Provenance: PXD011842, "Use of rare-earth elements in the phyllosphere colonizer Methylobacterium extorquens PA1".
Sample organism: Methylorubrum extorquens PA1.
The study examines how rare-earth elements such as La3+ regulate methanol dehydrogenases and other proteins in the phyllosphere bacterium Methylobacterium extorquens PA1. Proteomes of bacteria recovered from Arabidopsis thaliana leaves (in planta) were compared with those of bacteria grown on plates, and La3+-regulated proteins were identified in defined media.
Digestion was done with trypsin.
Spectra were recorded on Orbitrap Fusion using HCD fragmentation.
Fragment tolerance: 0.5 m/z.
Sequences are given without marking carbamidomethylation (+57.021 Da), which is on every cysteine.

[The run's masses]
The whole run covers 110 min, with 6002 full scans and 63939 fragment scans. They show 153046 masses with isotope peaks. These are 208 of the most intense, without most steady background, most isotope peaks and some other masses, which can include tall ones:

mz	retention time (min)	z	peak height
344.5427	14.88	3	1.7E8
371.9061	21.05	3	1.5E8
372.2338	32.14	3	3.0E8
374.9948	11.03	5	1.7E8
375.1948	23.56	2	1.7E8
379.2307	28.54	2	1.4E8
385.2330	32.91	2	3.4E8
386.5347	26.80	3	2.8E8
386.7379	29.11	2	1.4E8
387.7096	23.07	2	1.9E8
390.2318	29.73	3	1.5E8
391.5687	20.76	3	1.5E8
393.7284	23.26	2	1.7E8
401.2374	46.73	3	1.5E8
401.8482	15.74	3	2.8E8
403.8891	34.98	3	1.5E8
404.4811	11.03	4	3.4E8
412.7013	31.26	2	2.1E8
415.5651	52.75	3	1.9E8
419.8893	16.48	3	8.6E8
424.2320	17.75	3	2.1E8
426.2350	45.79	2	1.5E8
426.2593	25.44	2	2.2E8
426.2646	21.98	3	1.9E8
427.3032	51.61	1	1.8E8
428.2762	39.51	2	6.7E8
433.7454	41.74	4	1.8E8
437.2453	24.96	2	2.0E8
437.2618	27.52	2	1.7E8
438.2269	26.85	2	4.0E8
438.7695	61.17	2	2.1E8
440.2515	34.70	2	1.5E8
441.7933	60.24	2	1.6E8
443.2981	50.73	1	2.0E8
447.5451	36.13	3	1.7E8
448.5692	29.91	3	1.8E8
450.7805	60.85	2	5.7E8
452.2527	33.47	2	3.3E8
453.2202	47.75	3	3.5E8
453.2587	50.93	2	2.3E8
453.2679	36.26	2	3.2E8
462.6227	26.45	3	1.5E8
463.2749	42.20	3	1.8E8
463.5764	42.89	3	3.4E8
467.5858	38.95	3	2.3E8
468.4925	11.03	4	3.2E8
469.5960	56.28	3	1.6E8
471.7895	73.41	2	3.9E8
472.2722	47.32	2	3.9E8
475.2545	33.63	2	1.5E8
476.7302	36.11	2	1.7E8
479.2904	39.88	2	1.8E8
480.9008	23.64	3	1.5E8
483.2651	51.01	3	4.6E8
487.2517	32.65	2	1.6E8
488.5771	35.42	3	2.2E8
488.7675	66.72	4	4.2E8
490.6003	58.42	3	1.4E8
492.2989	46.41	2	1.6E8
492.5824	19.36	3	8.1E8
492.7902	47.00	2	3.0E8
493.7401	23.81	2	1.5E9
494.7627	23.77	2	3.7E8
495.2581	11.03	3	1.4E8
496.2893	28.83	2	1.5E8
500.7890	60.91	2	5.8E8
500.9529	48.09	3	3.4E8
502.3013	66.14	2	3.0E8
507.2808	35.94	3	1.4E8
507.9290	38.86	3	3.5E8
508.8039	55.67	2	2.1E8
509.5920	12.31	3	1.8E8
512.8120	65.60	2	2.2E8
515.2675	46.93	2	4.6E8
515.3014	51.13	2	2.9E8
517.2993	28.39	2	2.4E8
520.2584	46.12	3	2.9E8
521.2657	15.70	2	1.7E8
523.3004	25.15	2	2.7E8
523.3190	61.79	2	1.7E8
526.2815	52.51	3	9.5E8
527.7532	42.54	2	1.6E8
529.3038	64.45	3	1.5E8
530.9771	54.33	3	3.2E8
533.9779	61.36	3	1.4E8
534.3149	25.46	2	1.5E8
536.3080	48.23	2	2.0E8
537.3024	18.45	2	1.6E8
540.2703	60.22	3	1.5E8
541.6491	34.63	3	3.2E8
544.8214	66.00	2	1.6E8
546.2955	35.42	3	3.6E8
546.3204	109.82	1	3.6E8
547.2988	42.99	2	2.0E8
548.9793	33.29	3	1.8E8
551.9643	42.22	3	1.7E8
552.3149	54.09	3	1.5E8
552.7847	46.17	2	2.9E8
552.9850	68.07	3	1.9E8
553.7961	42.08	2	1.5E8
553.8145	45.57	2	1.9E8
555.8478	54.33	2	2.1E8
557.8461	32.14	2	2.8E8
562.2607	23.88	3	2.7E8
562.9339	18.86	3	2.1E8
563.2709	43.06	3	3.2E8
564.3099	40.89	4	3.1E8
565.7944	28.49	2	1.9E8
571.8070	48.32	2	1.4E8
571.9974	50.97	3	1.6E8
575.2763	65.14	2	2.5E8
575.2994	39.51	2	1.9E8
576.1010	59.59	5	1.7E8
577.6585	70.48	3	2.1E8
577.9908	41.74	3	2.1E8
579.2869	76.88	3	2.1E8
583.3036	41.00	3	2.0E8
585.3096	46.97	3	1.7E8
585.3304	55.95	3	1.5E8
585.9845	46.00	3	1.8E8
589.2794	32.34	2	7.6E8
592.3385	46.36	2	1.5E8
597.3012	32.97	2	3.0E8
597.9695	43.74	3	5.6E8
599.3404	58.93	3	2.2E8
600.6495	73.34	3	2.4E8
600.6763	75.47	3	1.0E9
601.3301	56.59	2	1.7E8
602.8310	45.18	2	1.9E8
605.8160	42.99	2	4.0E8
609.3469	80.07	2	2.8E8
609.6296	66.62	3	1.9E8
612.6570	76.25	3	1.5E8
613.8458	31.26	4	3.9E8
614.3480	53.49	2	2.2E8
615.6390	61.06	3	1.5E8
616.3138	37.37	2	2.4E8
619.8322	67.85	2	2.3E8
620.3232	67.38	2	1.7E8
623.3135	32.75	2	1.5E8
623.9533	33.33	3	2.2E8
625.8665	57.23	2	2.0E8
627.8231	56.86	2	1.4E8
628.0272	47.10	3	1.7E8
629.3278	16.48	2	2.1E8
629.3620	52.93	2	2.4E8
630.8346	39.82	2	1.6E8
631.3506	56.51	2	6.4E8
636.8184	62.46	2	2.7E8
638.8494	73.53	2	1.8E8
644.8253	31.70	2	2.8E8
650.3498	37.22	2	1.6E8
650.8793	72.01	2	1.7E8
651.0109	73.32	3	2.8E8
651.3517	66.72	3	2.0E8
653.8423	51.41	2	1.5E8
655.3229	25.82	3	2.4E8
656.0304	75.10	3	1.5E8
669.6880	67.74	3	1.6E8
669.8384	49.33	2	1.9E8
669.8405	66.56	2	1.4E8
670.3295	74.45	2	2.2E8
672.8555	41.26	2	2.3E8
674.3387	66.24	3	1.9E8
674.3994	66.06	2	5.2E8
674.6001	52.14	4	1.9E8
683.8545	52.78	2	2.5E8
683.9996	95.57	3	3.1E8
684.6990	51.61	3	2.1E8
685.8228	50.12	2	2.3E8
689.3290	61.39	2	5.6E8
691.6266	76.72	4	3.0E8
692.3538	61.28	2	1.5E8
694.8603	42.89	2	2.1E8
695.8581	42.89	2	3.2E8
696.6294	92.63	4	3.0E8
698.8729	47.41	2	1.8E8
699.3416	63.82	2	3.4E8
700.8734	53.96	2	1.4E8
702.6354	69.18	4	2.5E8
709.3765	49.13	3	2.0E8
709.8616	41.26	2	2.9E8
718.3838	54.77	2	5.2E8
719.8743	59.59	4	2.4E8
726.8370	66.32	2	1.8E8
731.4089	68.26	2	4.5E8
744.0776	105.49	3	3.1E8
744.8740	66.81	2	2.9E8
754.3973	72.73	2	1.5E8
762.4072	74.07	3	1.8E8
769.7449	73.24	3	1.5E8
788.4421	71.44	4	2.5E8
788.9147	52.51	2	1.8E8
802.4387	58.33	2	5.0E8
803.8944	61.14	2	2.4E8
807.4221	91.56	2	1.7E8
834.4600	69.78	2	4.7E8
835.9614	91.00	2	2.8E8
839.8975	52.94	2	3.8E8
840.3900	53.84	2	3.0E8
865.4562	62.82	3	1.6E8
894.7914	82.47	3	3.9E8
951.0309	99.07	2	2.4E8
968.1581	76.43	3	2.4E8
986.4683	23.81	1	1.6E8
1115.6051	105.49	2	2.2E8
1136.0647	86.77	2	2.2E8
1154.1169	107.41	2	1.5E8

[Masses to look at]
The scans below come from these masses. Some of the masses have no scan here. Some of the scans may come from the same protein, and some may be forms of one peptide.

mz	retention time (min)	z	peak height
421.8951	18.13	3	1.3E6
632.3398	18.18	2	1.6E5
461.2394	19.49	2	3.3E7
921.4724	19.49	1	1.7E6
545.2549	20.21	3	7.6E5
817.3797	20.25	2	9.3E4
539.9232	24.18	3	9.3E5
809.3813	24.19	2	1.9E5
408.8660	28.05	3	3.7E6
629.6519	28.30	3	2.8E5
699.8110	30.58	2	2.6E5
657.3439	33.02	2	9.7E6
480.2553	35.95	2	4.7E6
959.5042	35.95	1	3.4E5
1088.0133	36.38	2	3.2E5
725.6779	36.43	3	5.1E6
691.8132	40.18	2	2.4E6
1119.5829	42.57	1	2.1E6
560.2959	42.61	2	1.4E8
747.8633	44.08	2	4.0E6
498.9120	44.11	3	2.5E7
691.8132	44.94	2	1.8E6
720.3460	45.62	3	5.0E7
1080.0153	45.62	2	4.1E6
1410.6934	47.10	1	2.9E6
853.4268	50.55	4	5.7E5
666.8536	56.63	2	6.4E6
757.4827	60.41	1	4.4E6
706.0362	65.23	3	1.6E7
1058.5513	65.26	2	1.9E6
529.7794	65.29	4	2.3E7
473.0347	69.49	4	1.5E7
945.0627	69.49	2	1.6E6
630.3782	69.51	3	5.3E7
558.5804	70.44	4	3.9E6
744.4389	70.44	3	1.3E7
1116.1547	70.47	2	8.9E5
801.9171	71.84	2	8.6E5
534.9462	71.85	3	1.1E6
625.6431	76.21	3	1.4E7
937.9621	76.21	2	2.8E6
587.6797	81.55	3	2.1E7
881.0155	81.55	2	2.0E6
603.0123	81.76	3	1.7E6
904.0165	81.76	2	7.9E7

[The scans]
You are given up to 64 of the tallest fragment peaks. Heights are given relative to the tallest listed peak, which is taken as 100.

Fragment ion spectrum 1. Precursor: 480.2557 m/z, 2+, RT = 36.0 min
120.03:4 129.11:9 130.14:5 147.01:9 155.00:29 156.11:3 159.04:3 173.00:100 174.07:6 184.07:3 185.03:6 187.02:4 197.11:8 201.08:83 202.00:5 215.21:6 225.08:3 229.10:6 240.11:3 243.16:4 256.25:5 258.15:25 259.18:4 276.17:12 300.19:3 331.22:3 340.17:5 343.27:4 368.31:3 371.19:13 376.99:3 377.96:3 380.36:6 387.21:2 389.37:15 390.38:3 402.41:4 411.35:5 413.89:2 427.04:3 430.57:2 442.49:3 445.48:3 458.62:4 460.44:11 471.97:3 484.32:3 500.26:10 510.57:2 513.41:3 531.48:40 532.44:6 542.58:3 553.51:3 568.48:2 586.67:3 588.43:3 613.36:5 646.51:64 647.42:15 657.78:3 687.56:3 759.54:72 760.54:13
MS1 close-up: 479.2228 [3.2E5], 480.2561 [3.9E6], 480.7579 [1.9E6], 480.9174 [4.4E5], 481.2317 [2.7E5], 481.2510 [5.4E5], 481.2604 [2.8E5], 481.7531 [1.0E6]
Leading candidate: AEIDAALEK
Certainty: 99%
Other possibilities: -
Peak assignments: y1-H2O 129.11 | y1 147.01 | a2 173.00 | b2 201.08 | y2-H2O 258.15 | y2 276.17 | y3-H2O or y7-H2O++ 371.19 | y3 389.37 | y3 isotope 390.38 | b4-H2O 411.35 | y4 460.44 | b5 500.26 | y5-H2O 513.41 | y5 531.48 | y5 isotope 532.44 | y6 646.51 | y6 isotope 647.42 | y7 759.54 | y7 isotope 760.54

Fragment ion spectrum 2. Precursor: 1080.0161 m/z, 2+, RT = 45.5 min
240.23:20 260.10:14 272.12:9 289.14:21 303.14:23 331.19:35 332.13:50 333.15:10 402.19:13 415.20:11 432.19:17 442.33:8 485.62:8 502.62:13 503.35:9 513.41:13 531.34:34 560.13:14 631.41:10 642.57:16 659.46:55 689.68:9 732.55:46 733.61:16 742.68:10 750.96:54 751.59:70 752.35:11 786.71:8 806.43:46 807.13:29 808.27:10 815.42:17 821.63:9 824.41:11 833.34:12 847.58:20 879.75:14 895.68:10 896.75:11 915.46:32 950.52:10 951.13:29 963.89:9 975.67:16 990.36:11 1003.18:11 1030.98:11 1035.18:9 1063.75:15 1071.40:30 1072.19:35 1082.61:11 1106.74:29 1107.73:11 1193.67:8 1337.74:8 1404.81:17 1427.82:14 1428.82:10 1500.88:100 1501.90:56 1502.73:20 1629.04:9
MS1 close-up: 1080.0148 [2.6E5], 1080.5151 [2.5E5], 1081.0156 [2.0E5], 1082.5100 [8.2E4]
Leading candidate: VCAAEQPPLSMKDGSGLENR
Certainty: 99%
Other possibilities: -
Peak assignments: b3 331.19 | b4 402.19 | a5 503.35 | y4-H2O or b5-H2O 513.41 | b5 or y4 531.34 | a6 631.41 | b6 659.46 | y7 732.55 | y7 isotope 733.61 | y14++ 750.96 | b15++ 786.71 | y8 847.58 | y16++ 879.75 | y18++ 950.52 | y9 975.67 | precursor-H2O++ 1071.40 | y10 1106.74 | y10 isotope 1107.73 | y11 1193.67 | b13 1427.82 | b13 isotope 1428.82 | y14 1500.88 | y14 isotope 1501.90 | y15 1629.04

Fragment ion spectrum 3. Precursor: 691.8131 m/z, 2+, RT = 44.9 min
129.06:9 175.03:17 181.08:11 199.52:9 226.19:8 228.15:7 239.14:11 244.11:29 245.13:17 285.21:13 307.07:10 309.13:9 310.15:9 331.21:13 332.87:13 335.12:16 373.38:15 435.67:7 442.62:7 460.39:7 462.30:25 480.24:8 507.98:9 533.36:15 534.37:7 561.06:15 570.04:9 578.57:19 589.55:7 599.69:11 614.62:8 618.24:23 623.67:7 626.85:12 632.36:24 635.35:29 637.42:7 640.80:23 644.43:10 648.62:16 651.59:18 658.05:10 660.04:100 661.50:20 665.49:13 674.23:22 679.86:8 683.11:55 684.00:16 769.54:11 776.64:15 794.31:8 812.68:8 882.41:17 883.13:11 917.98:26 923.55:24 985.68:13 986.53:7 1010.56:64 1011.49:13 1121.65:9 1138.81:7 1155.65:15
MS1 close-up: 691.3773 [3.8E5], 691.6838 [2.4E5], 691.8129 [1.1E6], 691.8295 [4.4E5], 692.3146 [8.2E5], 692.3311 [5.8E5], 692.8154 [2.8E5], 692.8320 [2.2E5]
Leading candidate: M[Oxidation]PQSFDQAMGVR
Certainty: 99%
Other possibilities: -
Peak assignments: y1 175.03 | b2-NH3 228.15 | y3 331.21 | b3 373.38 | b4 460.39 | y4 462.30 | y5 533.36 | y10++ 570.04 | b5-H2O 589.55 | y6-NH3 644.43 | y6 661.50 | precursor-H2O++ 683.11 | y7 776.64 | y8 923.55 | y9 1010.56 | y9 isotope 1011.49 | y10-NH3 1121.65 | y10 1138.81

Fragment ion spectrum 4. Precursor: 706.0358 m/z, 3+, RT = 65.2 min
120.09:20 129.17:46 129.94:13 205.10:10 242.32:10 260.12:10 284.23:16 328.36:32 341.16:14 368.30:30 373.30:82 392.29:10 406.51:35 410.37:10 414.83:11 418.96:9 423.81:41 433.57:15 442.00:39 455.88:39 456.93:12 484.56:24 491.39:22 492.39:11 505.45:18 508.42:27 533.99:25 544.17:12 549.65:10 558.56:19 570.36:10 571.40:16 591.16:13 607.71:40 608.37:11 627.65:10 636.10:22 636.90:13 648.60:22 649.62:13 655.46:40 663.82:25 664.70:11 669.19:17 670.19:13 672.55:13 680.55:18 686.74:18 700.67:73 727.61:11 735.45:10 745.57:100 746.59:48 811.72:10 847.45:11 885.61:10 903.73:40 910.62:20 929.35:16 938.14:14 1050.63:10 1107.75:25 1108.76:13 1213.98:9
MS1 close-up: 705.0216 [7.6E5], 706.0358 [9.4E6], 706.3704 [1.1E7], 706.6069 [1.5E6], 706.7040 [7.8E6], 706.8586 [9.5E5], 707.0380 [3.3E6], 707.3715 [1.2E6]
Leading candidate: LKDVSHMVVGFGTPGEAMLK
Certainty: 99%
Other possibilities: -
Peak assignments: Imm-F 120.09 | y1-H2O 129.17 | b2 242.32 | y2 260.12 | b6++ 341.16 | y3-H2O or y7++ 373.30 | b7++ 406.51 | y8++ 423.81 | b8++ 455.88 | b9++ 505.45 | b10++ 533.99 | b11++ 607.71 | b12++ 636.10 | y6 648.60 | b6 680.55 | b13++ 686.74 | y7-H2O 727.61 | y7 745.57 | y7 isotope 746.59 | b7 811.72 | y9-H2O 885.61 | y9 903.73 | b8 910.62 | b18++ or y18-H2O++ 929.35 | y18++ 938.14 | y10 1050.63 | y11 1107.75 | y11 isotope 1108.76 | b11 1213.98

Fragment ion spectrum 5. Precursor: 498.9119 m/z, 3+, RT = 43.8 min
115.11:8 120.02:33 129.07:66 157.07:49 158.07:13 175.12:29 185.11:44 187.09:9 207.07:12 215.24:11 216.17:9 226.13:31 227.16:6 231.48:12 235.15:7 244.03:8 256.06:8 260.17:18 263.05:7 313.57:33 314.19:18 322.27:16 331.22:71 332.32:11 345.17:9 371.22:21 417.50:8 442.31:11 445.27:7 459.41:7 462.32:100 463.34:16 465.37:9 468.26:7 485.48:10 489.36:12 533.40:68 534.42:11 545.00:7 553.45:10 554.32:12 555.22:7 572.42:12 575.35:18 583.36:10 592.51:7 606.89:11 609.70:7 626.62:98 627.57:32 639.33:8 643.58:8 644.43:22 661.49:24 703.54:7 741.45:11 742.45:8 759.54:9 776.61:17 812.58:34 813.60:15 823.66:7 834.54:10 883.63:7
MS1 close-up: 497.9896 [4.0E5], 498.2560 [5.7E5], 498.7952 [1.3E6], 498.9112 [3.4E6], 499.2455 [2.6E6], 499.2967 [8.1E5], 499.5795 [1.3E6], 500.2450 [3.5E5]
Compared with scan 3, the neutral mass is about 112.10 Da heavier. Recurring here: that scan's y1, y3, y4, y5, y6 and y7. Shifted by that mass: scan 3's b3 to 485.48 (b4 here), b4 to 572.42 (b5 here).
Leading candidate: KMPQSFDQAMGVR
Certainty: 99%
Other possibilities: -
Peak assignments: Imm-F 120.02 | y1-H2O 157.07 | y1 175.12 | b2 260.17 | y3-NH3 314.19 | y3 331.22 | y4-NH3 445.27 | y4 462.32 | y4 isotope 463.34 | b4-NH3 468.26 | b4 485.48 | y5 533.40 | y5 isotope 534.42 | b5-H2O 554.32 | b5 572.42 | y6 661.49 | y7 776.61 | b7 834.54

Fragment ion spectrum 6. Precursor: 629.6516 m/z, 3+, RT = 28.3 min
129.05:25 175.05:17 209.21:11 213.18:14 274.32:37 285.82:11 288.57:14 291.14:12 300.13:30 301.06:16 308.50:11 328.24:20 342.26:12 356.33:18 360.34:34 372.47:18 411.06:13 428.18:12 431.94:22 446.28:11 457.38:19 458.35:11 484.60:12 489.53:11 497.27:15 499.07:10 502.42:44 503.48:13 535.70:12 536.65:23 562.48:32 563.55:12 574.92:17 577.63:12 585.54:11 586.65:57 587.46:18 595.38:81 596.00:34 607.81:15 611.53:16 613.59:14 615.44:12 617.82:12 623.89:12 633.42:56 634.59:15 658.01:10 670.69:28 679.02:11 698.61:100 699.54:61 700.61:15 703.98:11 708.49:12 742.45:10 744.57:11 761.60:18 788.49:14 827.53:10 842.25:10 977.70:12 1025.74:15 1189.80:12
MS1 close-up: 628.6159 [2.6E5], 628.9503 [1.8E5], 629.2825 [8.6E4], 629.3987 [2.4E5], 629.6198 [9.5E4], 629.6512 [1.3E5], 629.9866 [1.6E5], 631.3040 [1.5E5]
Leading candidate: LRMTPVPDDTQASDGRK
Certainty: 99%
Other possibilities: -
Peak assignments: y8+++ 288.57 | b5++ 300.13 | y3 360.34 | y8++ 431.94 | y4-H2O 457.38 | y9++ 489.53 | b4 502.42 | b4 isotope 503.48 | y5 562.48 | y5 isotope 563.55 | y11++ 595.38 | y6-H2O 615.44 | precursor-H2O+++ 623.89 | y6 633.42 | y6 isotope 634.59 | b6 698.61 | y7 761.60 | y9 977.70 | b9 1025.74 | y11 1189.80

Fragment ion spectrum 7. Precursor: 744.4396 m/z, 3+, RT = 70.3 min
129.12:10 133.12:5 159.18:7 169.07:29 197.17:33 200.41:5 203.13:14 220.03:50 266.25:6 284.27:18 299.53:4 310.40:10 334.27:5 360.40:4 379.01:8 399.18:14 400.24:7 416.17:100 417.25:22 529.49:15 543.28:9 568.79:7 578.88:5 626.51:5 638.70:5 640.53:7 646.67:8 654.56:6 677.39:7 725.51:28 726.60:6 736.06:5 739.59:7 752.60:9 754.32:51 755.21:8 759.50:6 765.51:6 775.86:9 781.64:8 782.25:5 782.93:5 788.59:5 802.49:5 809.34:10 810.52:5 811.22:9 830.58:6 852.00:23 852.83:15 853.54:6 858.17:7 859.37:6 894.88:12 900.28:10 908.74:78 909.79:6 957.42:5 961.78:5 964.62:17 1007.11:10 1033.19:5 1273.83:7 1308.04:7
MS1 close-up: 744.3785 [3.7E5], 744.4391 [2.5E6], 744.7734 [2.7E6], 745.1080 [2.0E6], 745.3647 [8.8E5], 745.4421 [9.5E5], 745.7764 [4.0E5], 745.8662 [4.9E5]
Leading candidate: AKPKIEAILKEEGVPVLPVSN
Certainty: 99%
Other possibilities: -
Peak assignments: y1 133.12 | y2-NH3 203.13 | y2 220.03 | b6++ 334.27 | y4-NH3 399.18 | y4 416.17 | y4 isotope 417.25 | y5 529.49 | y7 725.51 | y7 isotope 726.60 | b14++ 754.32 | y15++ 782.93 | b15++ 802.49 | b16++ 852.00 | b17++ 908.74 | b18++ 957.42 | b9 964.62 | b19++ 1007.11

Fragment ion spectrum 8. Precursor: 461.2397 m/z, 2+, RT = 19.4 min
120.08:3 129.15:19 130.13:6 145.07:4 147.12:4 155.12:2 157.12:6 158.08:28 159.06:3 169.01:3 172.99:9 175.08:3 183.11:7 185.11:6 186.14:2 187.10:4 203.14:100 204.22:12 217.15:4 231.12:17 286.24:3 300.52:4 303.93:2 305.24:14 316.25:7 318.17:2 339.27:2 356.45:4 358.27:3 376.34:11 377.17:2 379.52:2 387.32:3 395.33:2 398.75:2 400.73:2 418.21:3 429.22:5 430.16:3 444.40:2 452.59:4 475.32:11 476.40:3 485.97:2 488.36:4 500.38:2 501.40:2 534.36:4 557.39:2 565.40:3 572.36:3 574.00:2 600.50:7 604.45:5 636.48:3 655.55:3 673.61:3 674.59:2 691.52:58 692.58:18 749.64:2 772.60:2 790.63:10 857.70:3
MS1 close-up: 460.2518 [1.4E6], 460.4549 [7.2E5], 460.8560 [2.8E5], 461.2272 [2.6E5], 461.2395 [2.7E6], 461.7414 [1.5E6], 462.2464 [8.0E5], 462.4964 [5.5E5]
Leading candidate: MVSEVATGK
Certainty: 99%
Other possibilities: -
Peak assignments: y1-H2O 129.15 | y1 147.12 | a2 203.14 | y2 204.22 | b2 231.12 | y3 305.24 | y4-H2O 358.27 | y4 376.34 | y4 isotope 377.17 | b4-H2O 429.22 | y5 475.32 | y5 isotope 476.40 | y6 604.45 | y7 691.52 | y7 isotope 692.58 | y8-H2O 772.60 | y8 790.63

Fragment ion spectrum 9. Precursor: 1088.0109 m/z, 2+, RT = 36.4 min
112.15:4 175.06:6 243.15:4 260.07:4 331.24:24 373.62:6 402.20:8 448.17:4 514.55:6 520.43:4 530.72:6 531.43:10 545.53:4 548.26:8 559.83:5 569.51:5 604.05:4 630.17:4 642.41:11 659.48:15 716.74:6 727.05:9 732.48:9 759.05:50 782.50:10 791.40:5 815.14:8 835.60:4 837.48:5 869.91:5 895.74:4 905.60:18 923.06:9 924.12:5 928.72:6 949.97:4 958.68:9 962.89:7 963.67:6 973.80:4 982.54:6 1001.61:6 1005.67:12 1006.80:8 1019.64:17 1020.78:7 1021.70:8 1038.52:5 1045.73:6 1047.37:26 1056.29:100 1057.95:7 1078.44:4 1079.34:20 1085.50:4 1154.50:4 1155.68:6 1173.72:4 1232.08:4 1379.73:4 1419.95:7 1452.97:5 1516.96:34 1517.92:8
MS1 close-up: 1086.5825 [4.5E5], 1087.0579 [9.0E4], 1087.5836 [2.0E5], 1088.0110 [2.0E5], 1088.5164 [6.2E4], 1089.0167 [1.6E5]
Compared with scan 2, the neutral mass is about 15.99 Da heavier. Recurring here: that scan's b3, b4, b6 and y7. Shifted by that mass, divided by the ion's charge: scan 2's y14 to 1516.96, y14++ to 759.05.
Leading candidate: VCAAEQPPLSM[Oxidation]KDGSGLENR
Certainty: 90%
Other possibilities: -
Peak assignments: y1 175.06 | b2 260.07 | b3 331.24 | b4 402.20 | y4 or b5 531.43 | b6-NH3 642.41 | b6 659.48 | y7 732.48 | y14++ 759.05 | b8-H2O 835.60 | y17++ 923.06 | y18++ or y9-NH3 958.68 | y19++ 1038.52 | precursor-H2O++ 1079.34 | y13 1419.95 | y14 1516.96 | y14 isotope 1517.92

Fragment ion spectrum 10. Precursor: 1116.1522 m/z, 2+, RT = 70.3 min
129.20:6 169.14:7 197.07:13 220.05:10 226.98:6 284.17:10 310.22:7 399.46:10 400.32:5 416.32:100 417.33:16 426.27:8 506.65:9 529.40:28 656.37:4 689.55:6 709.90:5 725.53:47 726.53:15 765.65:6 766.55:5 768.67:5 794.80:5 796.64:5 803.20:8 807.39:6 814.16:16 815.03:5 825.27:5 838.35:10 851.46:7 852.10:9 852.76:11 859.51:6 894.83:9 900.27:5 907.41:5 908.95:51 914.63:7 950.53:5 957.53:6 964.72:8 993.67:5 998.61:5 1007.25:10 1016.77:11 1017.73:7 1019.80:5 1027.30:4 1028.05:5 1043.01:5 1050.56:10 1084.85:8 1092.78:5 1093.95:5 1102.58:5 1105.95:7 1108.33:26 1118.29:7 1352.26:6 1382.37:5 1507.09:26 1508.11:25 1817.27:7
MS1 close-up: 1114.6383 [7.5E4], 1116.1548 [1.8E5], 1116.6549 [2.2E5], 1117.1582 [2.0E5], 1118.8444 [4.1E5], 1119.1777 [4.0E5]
Same neutral mass as scan 7, in a different charge state and at about the same time. Recurring here: that scan's b9, b16++, b17++, y2, y4, y5 and y7.
Leading candidate: AKPKIEAILKEEGVPVLPVSN
Certainty: 99%
Other possibilities: -
Peak assignments: y2 220.05 | y4 416.32 | y4 isotope 417.33 | y5 529.40 | y7 725.53 | y7 isotope 726.53 | b16++ 852.10 | b17++ 908.95 | b9 964.72 | y10-NH3 993.67 | y19++ 1016.77 | b20++ 1050.56 | b10 1092.78 | b14 1507.09 | b14 isotope 1508.11

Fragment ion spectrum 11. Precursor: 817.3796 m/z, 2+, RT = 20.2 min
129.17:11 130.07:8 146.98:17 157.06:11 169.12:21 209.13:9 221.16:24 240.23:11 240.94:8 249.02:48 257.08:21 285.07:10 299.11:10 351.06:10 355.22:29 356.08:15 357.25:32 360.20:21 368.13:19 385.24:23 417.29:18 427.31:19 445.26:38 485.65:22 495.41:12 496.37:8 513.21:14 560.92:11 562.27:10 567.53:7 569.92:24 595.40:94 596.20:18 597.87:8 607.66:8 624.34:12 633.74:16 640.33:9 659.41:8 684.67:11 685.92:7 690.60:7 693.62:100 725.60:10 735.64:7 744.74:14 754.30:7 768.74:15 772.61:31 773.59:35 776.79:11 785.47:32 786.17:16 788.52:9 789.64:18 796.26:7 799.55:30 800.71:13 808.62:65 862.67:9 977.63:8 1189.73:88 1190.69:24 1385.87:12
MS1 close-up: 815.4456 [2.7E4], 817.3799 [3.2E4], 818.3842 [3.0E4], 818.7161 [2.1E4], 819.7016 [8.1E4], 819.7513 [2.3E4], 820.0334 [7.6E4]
Relative to scan 6, the neutral mass is about 253.19 Da lighter. Recurring here: scan 6's y3, y5, y9, y11 and y11++. Moved by the same mass: that scan's b4 to 249.02 (b2 here), b6 to 445.26 (b4 here), b9 to 772.61 (b7 here).
Leading candidate: M[Oxidation]TPVPDDTQASDGRK
Certainty: 99%
Other possibilities: -
Peak assignments: y1-H2O 129.17 | y1 146.98 | a2 221.16 | b2 249.02 | y3 360.20 | a4 417.29 | b4-H2O 427.31 | b4 445.26 | y5 562.27 | y11++ 595.40 | y13++ 693.62 | b7-H2O 754.30 | b7 772.61 | precursor-H2O++ 808.62 | y8 862.67 | y9 977.63 | y11 1189.73 | y11 isotope 1190.69 | y13 1385.87

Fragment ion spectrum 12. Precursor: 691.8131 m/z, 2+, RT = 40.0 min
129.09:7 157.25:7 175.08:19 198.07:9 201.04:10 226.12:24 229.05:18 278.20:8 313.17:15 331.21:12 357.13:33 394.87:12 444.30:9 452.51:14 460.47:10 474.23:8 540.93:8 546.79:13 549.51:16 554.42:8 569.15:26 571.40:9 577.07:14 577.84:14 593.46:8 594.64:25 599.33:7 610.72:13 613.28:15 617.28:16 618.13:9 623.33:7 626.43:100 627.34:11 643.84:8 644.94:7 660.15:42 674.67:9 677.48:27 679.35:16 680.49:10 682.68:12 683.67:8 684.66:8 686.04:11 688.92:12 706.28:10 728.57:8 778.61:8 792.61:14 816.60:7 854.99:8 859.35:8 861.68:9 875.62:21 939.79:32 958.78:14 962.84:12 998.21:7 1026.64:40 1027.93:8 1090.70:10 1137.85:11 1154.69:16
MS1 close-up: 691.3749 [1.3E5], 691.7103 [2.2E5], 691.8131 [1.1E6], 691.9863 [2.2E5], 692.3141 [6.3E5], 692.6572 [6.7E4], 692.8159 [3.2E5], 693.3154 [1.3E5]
Relative to scan 5, the neutral mass is about 112.10 Da lighter. The peaks in common include that scan's y1 and y3. Shifted by that mass: that scan's y6 to 549.51 (y5 here).
Leading candidate: MPQSFDQAM[Oxidation]GVR
Certainty: 99%
Other possibilities: -
Peak assignments: y1-H2O 157.25 | y1 175.08 | b2 229.05 | y3 331.21 | b3 357.13 | b4 444.30 | y4-H2O 460.47 | y5 549.51 | y10++ 577.84 | y11++ 626.43 | y6 677.48 | b6 706.28 | y7 792.61 | b7-H2O 816.60 | y8 939.79 | y9 1026.64 | y10 1154.69

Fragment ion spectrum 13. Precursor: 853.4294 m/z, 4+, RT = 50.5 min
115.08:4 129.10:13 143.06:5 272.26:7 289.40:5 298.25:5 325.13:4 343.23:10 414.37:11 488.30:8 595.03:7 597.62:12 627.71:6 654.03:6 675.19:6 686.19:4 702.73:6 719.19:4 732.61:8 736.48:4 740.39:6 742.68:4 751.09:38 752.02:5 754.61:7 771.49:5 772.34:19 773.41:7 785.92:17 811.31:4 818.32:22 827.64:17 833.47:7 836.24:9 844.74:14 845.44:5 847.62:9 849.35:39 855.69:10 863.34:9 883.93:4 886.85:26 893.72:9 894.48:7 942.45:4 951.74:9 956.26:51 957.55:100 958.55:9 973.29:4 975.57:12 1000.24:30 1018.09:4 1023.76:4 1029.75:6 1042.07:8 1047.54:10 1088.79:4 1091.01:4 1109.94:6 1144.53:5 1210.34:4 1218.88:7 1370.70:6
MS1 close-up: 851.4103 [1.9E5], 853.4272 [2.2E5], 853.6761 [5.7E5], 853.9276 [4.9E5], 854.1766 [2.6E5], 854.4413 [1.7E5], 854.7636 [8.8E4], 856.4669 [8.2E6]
Against scan 2, this peptide measures about 1251.67 Da heavier. The peaks in common include scan 2's y7, y8, y9 and y14++.
Leading candidate: AAEAAKPDAGTLRVCAAEQPPLSMKDGSGLENR
Certainty: 99%
Other possibilities: -
Peak assignments: a2 115.08 | b2 143.06 | y2 289.40 | b4 343.23 | b5 414.37 | y9++ 488.30 | y11++ 597.62 | y12++ 654.03 | y7 732.61 | b8-H2O 736.48 | y14++ 751.09 | b8 754.61 | b17++ 827.64 | y8 847.62 | precursor-H2O++++ 849.35 | b25+++ 855.69 | y25+++ 886.85 | b19++ 956.26 | y27+++ 957.55 | y9 975.57 | y28+++ 1000.24 | y29+++ 1023.76 | y30+++ 1047.54 | b22++ 1109.94 | b24++ 1218.88

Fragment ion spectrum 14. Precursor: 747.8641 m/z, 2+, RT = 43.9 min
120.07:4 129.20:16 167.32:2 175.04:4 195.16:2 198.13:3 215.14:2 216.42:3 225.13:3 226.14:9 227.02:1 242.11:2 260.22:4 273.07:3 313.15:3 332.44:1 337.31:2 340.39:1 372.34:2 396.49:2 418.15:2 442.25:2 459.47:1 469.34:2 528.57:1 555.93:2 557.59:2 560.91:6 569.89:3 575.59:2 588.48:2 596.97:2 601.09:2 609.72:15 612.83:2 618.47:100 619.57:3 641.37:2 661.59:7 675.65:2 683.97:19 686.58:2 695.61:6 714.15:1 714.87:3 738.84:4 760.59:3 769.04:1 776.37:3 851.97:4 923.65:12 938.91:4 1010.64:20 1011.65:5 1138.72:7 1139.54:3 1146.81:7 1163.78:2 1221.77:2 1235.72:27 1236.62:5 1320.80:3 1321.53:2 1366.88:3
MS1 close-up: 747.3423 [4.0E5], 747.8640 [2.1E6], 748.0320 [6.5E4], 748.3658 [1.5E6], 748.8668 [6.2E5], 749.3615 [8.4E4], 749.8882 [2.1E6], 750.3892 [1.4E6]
The same neutral mass as scan 5, at another charge and at about the same time. Recurring here: that scan's b2, y6 and y7.
Leading candidate: KMPQSFDQAMGVR
Certainty: 99%
Other possibilities: -
Peak assignments: Imm-F 120.07 | b2 260.22 | y10++ 569.89 | y11-H2O++ 609.72 | y11++ 618.47 | y6 661.59 | y12++ 683.97 | y7 776.37 | y8 923.65 | y9 1010.64 | y9 isotope 1011.65 | y10 1138.72 | y10 isotope 1139.54 | b10-H2O 1146.81 | y11 1235.72 | y11 isotope 1236.62 | b12 1320.80 | y12 1366.88

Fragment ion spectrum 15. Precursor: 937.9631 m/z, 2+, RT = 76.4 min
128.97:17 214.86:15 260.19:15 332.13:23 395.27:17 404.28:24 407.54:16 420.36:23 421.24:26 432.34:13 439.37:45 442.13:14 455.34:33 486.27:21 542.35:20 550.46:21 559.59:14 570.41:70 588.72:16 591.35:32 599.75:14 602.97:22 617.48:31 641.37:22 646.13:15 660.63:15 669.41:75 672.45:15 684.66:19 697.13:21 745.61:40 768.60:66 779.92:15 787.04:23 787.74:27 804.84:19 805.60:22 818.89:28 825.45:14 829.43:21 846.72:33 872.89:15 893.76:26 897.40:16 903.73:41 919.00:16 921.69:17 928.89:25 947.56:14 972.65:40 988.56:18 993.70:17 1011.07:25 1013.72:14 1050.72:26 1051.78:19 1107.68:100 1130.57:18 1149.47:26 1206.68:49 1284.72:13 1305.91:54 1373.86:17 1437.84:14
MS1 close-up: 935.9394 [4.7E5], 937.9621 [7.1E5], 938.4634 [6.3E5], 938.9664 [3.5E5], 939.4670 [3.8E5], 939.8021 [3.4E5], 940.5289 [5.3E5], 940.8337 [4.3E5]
Relative to scan 4, this peptide measures about 241.17 Da lighter. Shared peaks include scan 4's y7, y9, y10 and y11. Moved by the same mass: scan 4's b6 to 439.37 (b4 here), b7 to 570.41 (b5 here), b8 to 669.41 (b6 here), b11 to 972.65 (b9 here).
Leading candidate: DVSHMVVGFGTPGEAMLK
Certainty: 99%
Other possibilities: -
Peak assignments: b4 439.37 | a5 542.35 | b5 570.41 | y5 591.35 | b6 669.41 | y7 745.61 | b7 768.60 | y15++ 787.74 | b8 825.45 | y8 846.72 | y9 903.73 | b9 972.65 | y10 1050.72 | y10 isotope 1051.78 | y11 1107.68 | b11 1130.57 | y12 1206.68 | b13 1284.72 | y13 1305.91

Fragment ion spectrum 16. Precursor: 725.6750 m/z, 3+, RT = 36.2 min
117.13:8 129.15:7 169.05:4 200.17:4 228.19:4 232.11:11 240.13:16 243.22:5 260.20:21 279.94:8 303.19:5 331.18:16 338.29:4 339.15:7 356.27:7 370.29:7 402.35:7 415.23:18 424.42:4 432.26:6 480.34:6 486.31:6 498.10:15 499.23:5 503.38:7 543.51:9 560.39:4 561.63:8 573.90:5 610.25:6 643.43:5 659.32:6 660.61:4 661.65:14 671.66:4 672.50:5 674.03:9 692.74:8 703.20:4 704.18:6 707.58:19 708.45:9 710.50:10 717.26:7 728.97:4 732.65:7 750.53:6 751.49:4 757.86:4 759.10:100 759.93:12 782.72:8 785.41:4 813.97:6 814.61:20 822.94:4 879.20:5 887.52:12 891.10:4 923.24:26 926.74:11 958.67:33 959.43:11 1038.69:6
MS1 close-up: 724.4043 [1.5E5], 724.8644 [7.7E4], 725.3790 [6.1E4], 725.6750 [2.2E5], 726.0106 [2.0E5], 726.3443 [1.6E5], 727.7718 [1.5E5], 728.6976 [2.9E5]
The same neutral mass as scan 9, in a different charge state and at about the same time. Recurring here: that scan's b2, b3, b4, b6, y14++, y17++ and y19++.
Leading candidate: VCAAEQPPLSM[Oxidation]KDGSGLENR
Certainty: 99%
Other possibilities: -
Peak assignments: a2 232.11 | b2 260.20 | a3 303.19 | b3 331.18 | b4 402.35 | b6 659.32 | y12++ 661.65 | y13++ 710.50 | y14++ 759.10 | y16++ 887.52 | y17++ 923.24 | y18++ 958.67 | y19++ 1038.69

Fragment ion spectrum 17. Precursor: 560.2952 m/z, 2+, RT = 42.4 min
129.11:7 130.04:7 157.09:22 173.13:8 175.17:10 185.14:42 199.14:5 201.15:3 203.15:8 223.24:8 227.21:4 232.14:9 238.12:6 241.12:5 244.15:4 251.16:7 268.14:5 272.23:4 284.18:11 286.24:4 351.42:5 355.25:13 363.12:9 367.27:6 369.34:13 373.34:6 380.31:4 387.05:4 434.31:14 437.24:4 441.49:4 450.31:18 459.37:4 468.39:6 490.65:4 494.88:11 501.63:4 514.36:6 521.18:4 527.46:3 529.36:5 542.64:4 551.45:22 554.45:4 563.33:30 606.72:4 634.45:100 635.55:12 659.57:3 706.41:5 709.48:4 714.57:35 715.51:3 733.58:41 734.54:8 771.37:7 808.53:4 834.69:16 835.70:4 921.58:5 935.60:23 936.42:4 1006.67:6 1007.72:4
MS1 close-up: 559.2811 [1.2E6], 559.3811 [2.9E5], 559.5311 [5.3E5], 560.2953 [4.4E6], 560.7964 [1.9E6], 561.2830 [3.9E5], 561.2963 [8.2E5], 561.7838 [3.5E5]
Leading candidate: IATTVAEAMGR
Certainty: 99%
Other possibilities: -
Peak assignments: a2 or y1-H2O 157.09 | y1 175.17 | b2 185.14 | y2 232.14 | b3-H2O 268.14 | b3 286.24 | y3 363.12 | y7++ 367.27 | b4-H2O 369.34 | y4 434.31 | y10-H2O++ 494.88 | a6 529.36 | precursor-H2O++ 551.45 | y5 563.33 | y6 634.45 | y6 isotope 635.55 | y7 733.58 | y7 isotope 734.54 | y8 834.69 | y8 isotope 835.70 | y9 935.60 | y9 isotope 936.42 | y10 1006.67 | y10 isotope 1007.72

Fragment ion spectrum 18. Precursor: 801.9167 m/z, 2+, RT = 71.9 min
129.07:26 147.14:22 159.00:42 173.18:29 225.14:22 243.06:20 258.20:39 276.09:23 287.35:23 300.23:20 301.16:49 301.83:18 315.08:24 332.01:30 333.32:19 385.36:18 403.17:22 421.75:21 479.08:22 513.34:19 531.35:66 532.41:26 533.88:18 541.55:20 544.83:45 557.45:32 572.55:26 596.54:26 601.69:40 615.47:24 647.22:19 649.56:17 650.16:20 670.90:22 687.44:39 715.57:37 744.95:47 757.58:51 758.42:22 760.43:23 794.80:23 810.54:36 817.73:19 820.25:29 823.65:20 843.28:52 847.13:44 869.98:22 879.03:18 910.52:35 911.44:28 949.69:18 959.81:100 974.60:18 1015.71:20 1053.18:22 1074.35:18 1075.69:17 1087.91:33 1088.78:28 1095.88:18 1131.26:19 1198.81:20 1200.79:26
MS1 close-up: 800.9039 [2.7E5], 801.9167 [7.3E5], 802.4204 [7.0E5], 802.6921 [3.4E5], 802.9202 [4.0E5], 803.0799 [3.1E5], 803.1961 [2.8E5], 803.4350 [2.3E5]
Relative to scan 1, this peptide measures about 643.32 Da heavier. Recurring here: scan 1's y1, y2 and y5.
Leading candidate: DDTALKAEIDAALEK
Certainty: 99%
Other possibilities: -
Peak assignments: y1 147.14 | y2 276.09 | b3 332.01 | b4-H2O 385.36 | b4 403.17 | y5 531.35 | y5 isotope 532.41 | b7 715.57 | y9 959.81 | y10 1087.91 | y10 isotope 1088.78 | y11 1200.79

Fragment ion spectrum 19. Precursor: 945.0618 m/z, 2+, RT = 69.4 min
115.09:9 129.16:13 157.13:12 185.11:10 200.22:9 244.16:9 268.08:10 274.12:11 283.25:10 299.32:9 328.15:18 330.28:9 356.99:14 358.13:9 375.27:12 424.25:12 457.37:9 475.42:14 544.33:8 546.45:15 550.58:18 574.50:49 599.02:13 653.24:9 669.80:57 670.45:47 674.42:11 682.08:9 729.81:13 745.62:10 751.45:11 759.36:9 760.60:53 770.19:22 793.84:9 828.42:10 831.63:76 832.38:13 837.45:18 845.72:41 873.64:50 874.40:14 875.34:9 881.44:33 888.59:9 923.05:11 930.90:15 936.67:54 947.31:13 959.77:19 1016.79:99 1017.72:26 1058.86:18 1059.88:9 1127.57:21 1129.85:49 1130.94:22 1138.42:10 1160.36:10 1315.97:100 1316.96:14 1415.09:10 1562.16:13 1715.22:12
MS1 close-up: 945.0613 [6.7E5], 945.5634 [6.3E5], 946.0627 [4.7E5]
Leading candidate: KAQFVWLGKPAIYLVR
Certainty: 99%
Other possibilities: -
Peak assignments: b2 200.22 | b4-H2O 457.37 | b4 475.42 | a5 546.45 | y4 550.58 | b5 574.50 | b12++ 670.45 | b6 760.60 | y7 831.63 | y14++ 845.72 | b7 873.64 | y15++ 881.44 | y8 959.77 | y9 1016.79 | y9 isotope 1017.72 | b9 1058.86 | b9 isotope 1059.88 | y10 1129.85 | y10 isotope 1130.94 | y11 1315.97 | y11 isotope 1316.96 | y12 1415.09 | y13 1562.16 | b15 1715.22

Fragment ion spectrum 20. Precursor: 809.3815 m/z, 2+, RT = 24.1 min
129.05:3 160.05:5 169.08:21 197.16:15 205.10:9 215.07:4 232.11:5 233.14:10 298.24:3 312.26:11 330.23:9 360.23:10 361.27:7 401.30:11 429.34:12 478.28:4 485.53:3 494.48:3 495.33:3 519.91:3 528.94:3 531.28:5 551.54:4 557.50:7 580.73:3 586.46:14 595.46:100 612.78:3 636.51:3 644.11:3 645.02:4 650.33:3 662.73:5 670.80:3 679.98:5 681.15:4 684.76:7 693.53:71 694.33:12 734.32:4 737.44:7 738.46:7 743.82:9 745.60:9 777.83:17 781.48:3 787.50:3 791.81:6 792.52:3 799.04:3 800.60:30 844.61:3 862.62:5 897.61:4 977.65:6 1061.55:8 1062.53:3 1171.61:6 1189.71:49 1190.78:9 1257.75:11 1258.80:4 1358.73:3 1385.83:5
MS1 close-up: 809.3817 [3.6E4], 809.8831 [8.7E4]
Compared with scan 11, this peptide measures about 16.00 Da lighter. Recurring here: scan 11's y3, y8, y9, y11, y11++, y13 and y13++. Shifted by that mass: scan 11's b2 to 233.14, b4 to 429.34.
Leading candidate: MTPVPDDTQASDGRK
Certainty: 99%
Other possibilities: -
Peak assignments: a2 205.10 | b2-H2O 215.07 | b2 233.14 | b3-H2O 312.26 | b3 330.23 | y3 360.23 | a4 401.30 | b4 429.34 | y11-H2O++ 586.46 | y11++ 595.46 | y12++ 645.02 | y13++ 693.53 | b7-H2O 738.46 | y14++ 743.82 | precursor-H2O++ 800.60 | y8-H2O 844.61 | y8 862.62 | y9 977.65 | y11-H2O 1171.61 | y11 1189.71 | y11 isotope 1190.78 | y13 1385.83

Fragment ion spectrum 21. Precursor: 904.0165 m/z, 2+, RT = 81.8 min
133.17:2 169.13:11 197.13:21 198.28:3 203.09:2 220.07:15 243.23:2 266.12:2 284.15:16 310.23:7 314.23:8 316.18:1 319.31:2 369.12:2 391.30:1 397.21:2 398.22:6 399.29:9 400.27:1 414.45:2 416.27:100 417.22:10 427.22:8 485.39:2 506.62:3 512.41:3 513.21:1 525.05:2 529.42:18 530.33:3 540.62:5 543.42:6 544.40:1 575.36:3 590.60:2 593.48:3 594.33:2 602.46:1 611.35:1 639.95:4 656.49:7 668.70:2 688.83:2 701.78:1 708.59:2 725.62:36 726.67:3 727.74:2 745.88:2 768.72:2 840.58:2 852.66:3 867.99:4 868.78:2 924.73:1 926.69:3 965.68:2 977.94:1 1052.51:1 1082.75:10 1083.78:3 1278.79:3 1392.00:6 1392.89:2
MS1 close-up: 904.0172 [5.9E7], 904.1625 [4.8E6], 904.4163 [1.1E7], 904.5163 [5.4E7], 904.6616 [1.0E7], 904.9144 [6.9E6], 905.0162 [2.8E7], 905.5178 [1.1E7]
Relative to scan 10, the neutral mass is about 424.27 Da lighter. Shared peaks include that scan's y2, y4, y5 and y7. Shifted by that mass: that scan's b9 to 540.62 (b5 here), b10 to 668.70 (b6 here), b14 to 1082.75 (b10 here).
Leading candidate: IEAILKEEGVPVLPVSN
Certainty: 99%
Other possibilities: -
Peak assignments: y1 133.17 | y2-NH3 203.09 | y2 220.07 | b2 243.23 | b3 314.23 | y3 319.31 | y4-H2O 398.22 | a4 or y4-NH3 399.29 | y4 416.27 | y4 isotope 417.22 | b4 427.22 | y5 529.42 | y5 isotope 530.33 | b5 540.62 | b11++ 590.60 | b6 668.70 | y7 725.62 | y7 isotope 726.67 | b8 926.69 | b9-H2O 965.68 | b10 1082.75 | b10 isotope 1083.78 | b12 1278.79 | b13 1392.00 | b13 isotope 1392.89

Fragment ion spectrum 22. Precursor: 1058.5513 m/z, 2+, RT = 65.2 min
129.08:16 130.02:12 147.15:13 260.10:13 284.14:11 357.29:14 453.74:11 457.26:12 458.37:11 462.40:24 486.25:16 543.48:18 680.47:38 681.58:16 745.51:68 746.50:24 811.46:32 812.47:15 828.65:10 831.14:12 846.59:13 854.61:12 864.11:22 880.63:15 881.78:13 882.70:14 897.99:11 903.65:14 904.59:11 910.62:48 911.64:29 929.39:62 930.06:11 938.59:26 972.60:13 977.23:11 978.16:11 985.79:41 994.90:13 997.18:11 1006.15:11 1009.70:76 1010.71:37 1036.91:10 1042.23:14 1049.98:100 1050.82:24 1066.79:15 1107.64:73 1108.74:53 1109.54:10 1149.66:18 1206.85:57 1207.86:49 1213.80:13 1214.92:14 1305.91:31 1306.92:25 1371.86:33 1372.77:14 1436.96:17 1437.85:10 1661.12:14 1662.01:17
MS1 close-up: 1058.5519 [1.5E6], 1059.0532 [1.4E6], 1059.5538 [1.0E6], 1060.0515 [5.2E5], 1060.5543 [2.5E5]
The same neutral mass as scan 4, at another charge and at about the same time. Recurring here: scan 4's b6, b7, b8, b11, y7, y9 and y11.
Leading candidate: LKDVSHMVVGFGTPGEAMLK
Certainty: 99%
Other possibilities: -
Peak assignments: y1 147.15 | b3 357.29 | y4 462.40 | b5 543.48 | b6 680.47 | b6 isotope 681.58 | y7 745.51 | y7 isotope 746.50 | b7 811.46 | b7 isotope 812.47 | y16++ 831.14 | y8 846.59 | y17++ 880.63 | a8 882.70 | y9 903.65 | b8 910.62 | b8 isotope 911.64 | b18++ or y18-H2O++ 929.39 | b19++ 985.79 | b9 1009.70 | b9 isotope 1010.71 | precursor-H2O++ 1049.98 | b10 1066.79 | y11 1107.64 | y11 isotope 1108.74 | y12 1206.85 | y12 isotope 1207.86 | b11 1213.80 | y13 1305.91 | y13 isotope 1306.92 | b13 1371.86 | b13 isotope 1372.77 | y14 1436.96 | y14 isotope 1437.85

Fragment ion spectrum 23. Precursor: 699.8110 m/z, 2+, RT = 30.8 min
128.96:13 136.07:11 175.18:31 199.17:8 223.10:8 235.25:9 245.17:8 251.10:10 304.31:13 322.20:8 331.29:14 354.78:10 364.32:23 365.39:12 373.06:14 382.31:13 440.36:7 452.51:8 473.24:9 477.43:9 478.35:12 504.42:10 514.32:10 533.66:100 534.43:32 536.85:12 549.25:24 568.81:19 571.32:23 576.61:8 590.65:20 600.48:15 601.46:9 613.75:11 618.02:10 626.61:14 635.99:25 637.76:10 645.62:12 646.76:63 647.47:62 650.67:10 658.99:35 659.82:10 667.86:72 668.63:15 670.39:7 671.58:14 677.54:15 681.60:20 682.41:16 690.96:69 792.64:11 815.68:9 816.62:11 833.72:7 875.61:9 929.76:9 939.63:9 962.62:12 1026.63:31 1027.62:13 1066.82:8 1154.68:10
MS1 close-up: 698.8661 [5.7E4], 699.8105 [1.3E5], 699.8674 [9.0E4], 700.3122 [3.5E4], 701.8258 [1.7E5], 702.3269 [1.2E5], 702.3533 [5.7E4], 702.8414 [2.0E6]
Relative to scan 3, the neutral mass is about 16.00 Da heavier. Recurring here: that scan's b3, y1 and y3. Shifted by that mass: scan 3's y4 to 478.35, y5 to 549.25, y6 to 677.54, y7 to 792.64, y8 to 939.63.
Leading candidate: M[Oxidation]PQSFDQAM[Oxidation]GVR
Certainty: 99%
Other possibilities: -
Peak assignments: y1 175.18 | b2 245.17 | y3 331.29 | b3 373.06 | y4 478.35 | y5 549.25 | y11++ 626.61 | y6 677.54 | precursor-H2O++ 690.96 | y7 792.64 | y8 939.63 | y9 1026.63 | y9 isotope 1027.62 | y10 1154.68

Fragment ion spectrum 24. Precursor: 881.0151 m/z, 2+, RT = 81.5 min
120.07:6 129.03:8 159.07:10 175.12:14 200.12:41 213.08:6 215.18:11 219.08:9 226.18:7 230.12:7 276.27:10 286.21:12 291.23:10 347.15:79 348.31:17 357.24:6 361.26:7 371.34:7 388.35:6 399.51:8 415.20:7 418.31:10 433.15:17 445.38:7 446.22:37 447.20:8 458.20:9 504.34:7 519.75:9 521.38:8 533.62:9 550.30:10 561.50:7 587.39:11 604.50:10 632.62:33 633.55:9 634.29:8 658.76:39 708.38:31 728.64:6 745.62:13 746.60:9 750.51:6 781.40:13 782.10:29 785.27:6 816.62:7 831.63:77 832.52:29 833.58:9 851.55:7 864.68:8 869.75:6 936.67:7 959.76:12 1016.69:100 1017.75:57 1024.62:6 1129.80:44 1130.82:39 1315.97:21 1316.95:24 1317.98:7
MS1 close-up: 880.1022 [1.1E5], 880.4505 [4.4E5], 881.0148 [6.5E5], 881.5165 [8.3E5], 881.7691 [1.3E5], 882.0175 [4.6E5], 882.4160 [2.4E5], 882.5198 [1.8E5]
Relative to scan 19, the neutral mass is about 128.09 Da lighter. The peaks in common include that scan's y4, y7, y8, y9, y10 and y11. Shifted by that mass, divided by the ion's charge: scan 19's b4 to 347.15 (b3 here), b5 to 446.22 (b4 here), b6 to 632.62 (b5 here), b7 to 745.62 (b6 here), y14++ to 781.40 (y13++ here).
Leading candidate: AQFVWLGKPAIYLVR
Certainty: 99%
Other possibilities: -
Peak assignments: Imm-F 120.07 | Imm-W 159.07 | y1 175.12 | b2 200.12 | b3 347.15 | a4 418.31 | b4 446.22 | b4 isotope 447.20 | y4 550.30 | a5 604.50 | b5 632.62 | b5 isotope 633.55 | y11++ 658.76 | y12++ 708.38 | b6-NH3 728.64 | b6 745.62 | y13++ 781.40 | y7 831.63 | y7 isotope 832.52 | y8 959.76 | y9 1016.69 | y9 isotope 1017.75 | y10 1129.80 | y10 isotope 1130.82 | y11 1315.97

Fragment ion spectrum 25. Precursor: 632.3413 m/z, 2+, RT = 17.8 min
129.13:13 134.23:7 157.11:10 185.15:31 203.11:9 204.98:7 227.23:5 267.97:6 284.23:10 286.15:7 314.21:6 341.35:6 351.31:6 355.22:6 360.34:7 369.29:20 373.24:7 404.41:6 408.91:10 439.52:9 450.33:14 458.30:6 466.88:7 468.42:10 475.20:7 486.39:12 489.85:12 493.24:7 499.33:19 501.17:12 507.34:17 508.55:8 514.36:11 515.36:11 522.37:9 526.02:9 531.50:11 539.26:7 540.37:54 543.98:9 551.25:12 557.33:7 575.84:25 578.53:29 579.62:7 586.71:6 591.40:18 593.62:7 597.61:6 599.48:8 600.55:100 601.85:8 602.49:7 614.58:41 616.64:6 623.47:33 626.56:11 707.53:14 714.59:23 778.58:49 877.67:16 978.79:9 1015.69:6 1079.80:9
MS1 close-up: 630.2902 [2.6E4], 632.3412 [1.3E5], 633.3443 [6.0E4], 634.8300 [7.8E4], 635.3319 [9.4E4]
Compared with scan 17, this peptide measures about 144.09 Da heavier. Shared peaks include that scan's b2. Moved by the same mass: that scan's y3 to 507.34 (y4 here), y4 to 578.53 (y5 here), y5 to 707.53 (y6 here), y6 to 778.58 (y7 here), y7 to 877.67 (y8 here).
Leading candidate: IATTVAEAM[Oxidation]GRK
Certainty: 99%
Other possibilities: -
Peak assignments: y1-H2O 129.13 | a2 157.11 | b2 185.15 | y3 360.34 | b4-H2O 369.29 | y8++ 439.52 | a5 458.30 | b5-H2O 468.42 | b5 486.39 | y9++ 489.85 | y4 507.34 | y10++ 540.37 | b6 557.33 | y5 578.53 | y5 isotope 579.62 | precursor-H2O++ 623.47 | y6 707.53 | y7 778.58 | y8 877.67 | y9 978.79 | y10 1079.80

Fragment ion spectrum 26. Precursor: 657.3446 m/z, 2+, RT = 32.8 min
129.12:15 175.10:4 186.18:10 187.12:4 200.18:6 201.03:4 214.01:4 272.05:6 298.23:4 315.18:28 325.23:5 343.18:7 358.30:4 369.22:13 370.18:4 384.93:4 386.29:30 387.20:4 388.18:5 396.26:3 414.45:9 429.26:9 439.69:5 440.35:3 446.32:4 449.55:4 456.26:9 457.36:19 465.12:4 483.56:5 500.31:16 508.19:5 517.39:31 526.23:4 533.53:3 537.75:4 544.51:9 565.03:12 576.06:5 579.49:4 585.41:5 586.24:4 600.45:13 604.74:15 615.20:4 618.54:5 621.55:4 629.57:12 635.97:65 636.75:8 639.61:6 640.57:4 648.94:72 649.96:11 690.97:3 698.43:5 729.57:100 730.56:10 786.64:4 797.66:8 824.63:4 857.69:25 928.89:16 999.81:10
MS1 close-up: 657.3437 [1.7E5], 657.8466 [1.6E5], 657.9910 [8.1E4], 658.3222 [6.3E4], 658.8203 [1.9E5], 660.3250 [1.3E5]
Leading candidate: [Carbamyl]-AAEAAKPDAGTLR
Certainty: 75%
Other possibilities: -
Peak assignments: y1 175.10 | b2 186.18 | b3 315.18 | a4 358.30 | b4 386.29 | b4 isotope 387.20 | y4 446.32 | b5 457.36 | y10++ or y5-NH3 500.31 | y5 517.39 | y11++ 565.03 | b6 585.41 | y12++ 600.45 | y7 729.57 | y7 isotope 730.56 | b8 797.66 | y8 857.69 | y9 928.89 | y10 999.81

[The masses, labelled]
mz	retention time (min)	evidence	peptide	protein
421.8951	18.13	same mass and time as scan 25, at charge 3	IATTVAEAM[Oxidation]GRK	mxaJ
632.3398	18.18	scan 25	IATTVAEAM[Oxidation]GRK	mxaJ
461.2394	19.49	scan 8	MVSEVATGK	mxaJ
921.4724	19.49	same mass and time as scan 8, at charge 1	MVSEVATGK	mxaJ
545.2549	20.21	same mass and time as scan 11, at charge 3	M[Oxidation]TPVPDDTQASDGRK	mxaJ
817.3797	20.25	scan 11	M[Oxidation]TPVPDDTQASDGRK	mxaJ
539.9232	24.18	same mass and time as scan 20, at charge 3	MTPVPDDTQASDGRK	mxaJ
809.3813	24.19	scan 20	MTPVPDDTQASDGRK	mxaJ
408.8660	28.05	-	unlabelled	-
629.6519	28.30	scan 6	LRMTPVPDDTQASDGRK	mxaJ
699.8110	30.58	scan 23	M[Oxidation]PQSFDQAM[Oxidation]GVR	mxaJ
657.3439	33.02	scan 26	[Carbamyl]-AAEAAKPDAGTLR (uncertain)	mxaJ, if the peptide is right
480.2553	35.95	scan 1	AEIDAALEK	mxaJ
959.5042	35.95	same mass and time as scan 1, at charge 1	AEIDAALEK	mxaJ
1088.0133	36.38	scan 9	VCAAEQPPLSM[Oxidation]KDGSGLENR	mxaJ
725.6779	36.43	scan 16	VCAAEQPPLSM[Oxidation]KDGSGLENR	mxaJ
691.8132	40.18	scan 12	MPQSFDQAM[Oxidation]GVR	mxaJ
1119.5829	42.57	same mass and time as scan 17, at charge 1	IATTVAEAMGR	mxaJ
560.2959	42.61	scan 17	IATTVAEAMGR	mxaJ
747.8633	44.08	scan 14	KMPQSFDQAMGVR	mxaJ
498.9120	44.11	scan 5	KMPQSFDQAMGVR	mxaJ
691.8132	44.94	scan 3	M[Oxidation]PQSFDQAMGVR	mxaJ
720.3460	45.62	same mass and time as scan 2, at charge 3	VCAAEQPPLSMKDGSGLENR	mxaJ
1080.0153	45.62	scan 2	VCAAEQPPLSMKDGSGLENR	mxaJ
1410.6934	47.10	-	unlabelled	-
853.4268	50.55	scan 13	AAEAAKPDAGTLRVCAAEQPPLSMKDGSGLENR	mxaJ
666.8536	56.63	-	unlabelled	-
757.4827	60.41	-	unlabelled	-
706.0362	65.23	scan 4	LKDVSHMVVGFGTPGEAMLK	mxaJ
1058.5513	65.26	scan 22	LKDVSHMVVGFGTPGEAMLK	mxaJ
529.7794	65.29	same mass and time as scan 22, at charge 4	LKDVSHMVVGFGTPGEAMLK	mxaJ
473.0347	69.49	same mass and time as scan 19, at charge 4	KAQFVWLGKPAIYLVR	mxaJ
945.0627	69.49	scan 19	KAQFVWLGKPAIYLVR	mxaJ
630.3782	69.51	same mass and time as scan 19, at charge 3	KAQFVWLGKPAIYLVR	mxaJ
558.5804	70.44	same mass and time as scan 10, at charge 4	AKPKIEAILKEEGVPVLPVSN	mxaJ
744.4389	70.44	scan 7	AKPKIEAILKEEGVPVLPVSN	mxaJ
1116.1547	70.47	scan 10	AKPKIEAILKEEGVPVLPVSN	mxaJ
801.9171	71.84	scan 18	DDTALKAEIDAALEK	mxaJ
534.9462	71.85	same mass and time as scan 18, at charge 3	DDTALKAEIDAALEK	mxaJ
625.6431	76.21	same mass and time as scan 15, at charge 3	DVSHMVVGFGTPGEAMLK	mxaJ
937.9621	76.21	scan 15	DVSHMVVGFGTPGEAMLK	mxaJ
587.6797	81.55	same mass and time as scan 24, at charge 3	AQFVWLGKPAIYLVR	mxaJ
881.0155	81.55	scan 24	AQFVWLGKPAIYLVR	mxaJ
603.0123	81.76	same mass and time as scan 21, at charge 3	IEAILKEEGVPVLPVSN	mxaJ
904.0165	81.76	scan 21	IEAILKEEGVPVLPVSN	mxaJ

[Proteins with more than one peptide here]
- Scans 1, 2, 3, 4, 5, 6, 7, 8, 9, 10, 11, 12, 13, 14, 15, 16, 17, 18, 19, 20, 21, 22, 23, 24 and 25: 17 peptides of Methanol oxidation protein MxaJ (mxaJ, A0A2N9AKP6, Methylorubrum extorquens). These scans cover residues 42-101, 153-172, 205-213, 235-263 and 265-300 of its 300 residues. Scan 26 may belong here too.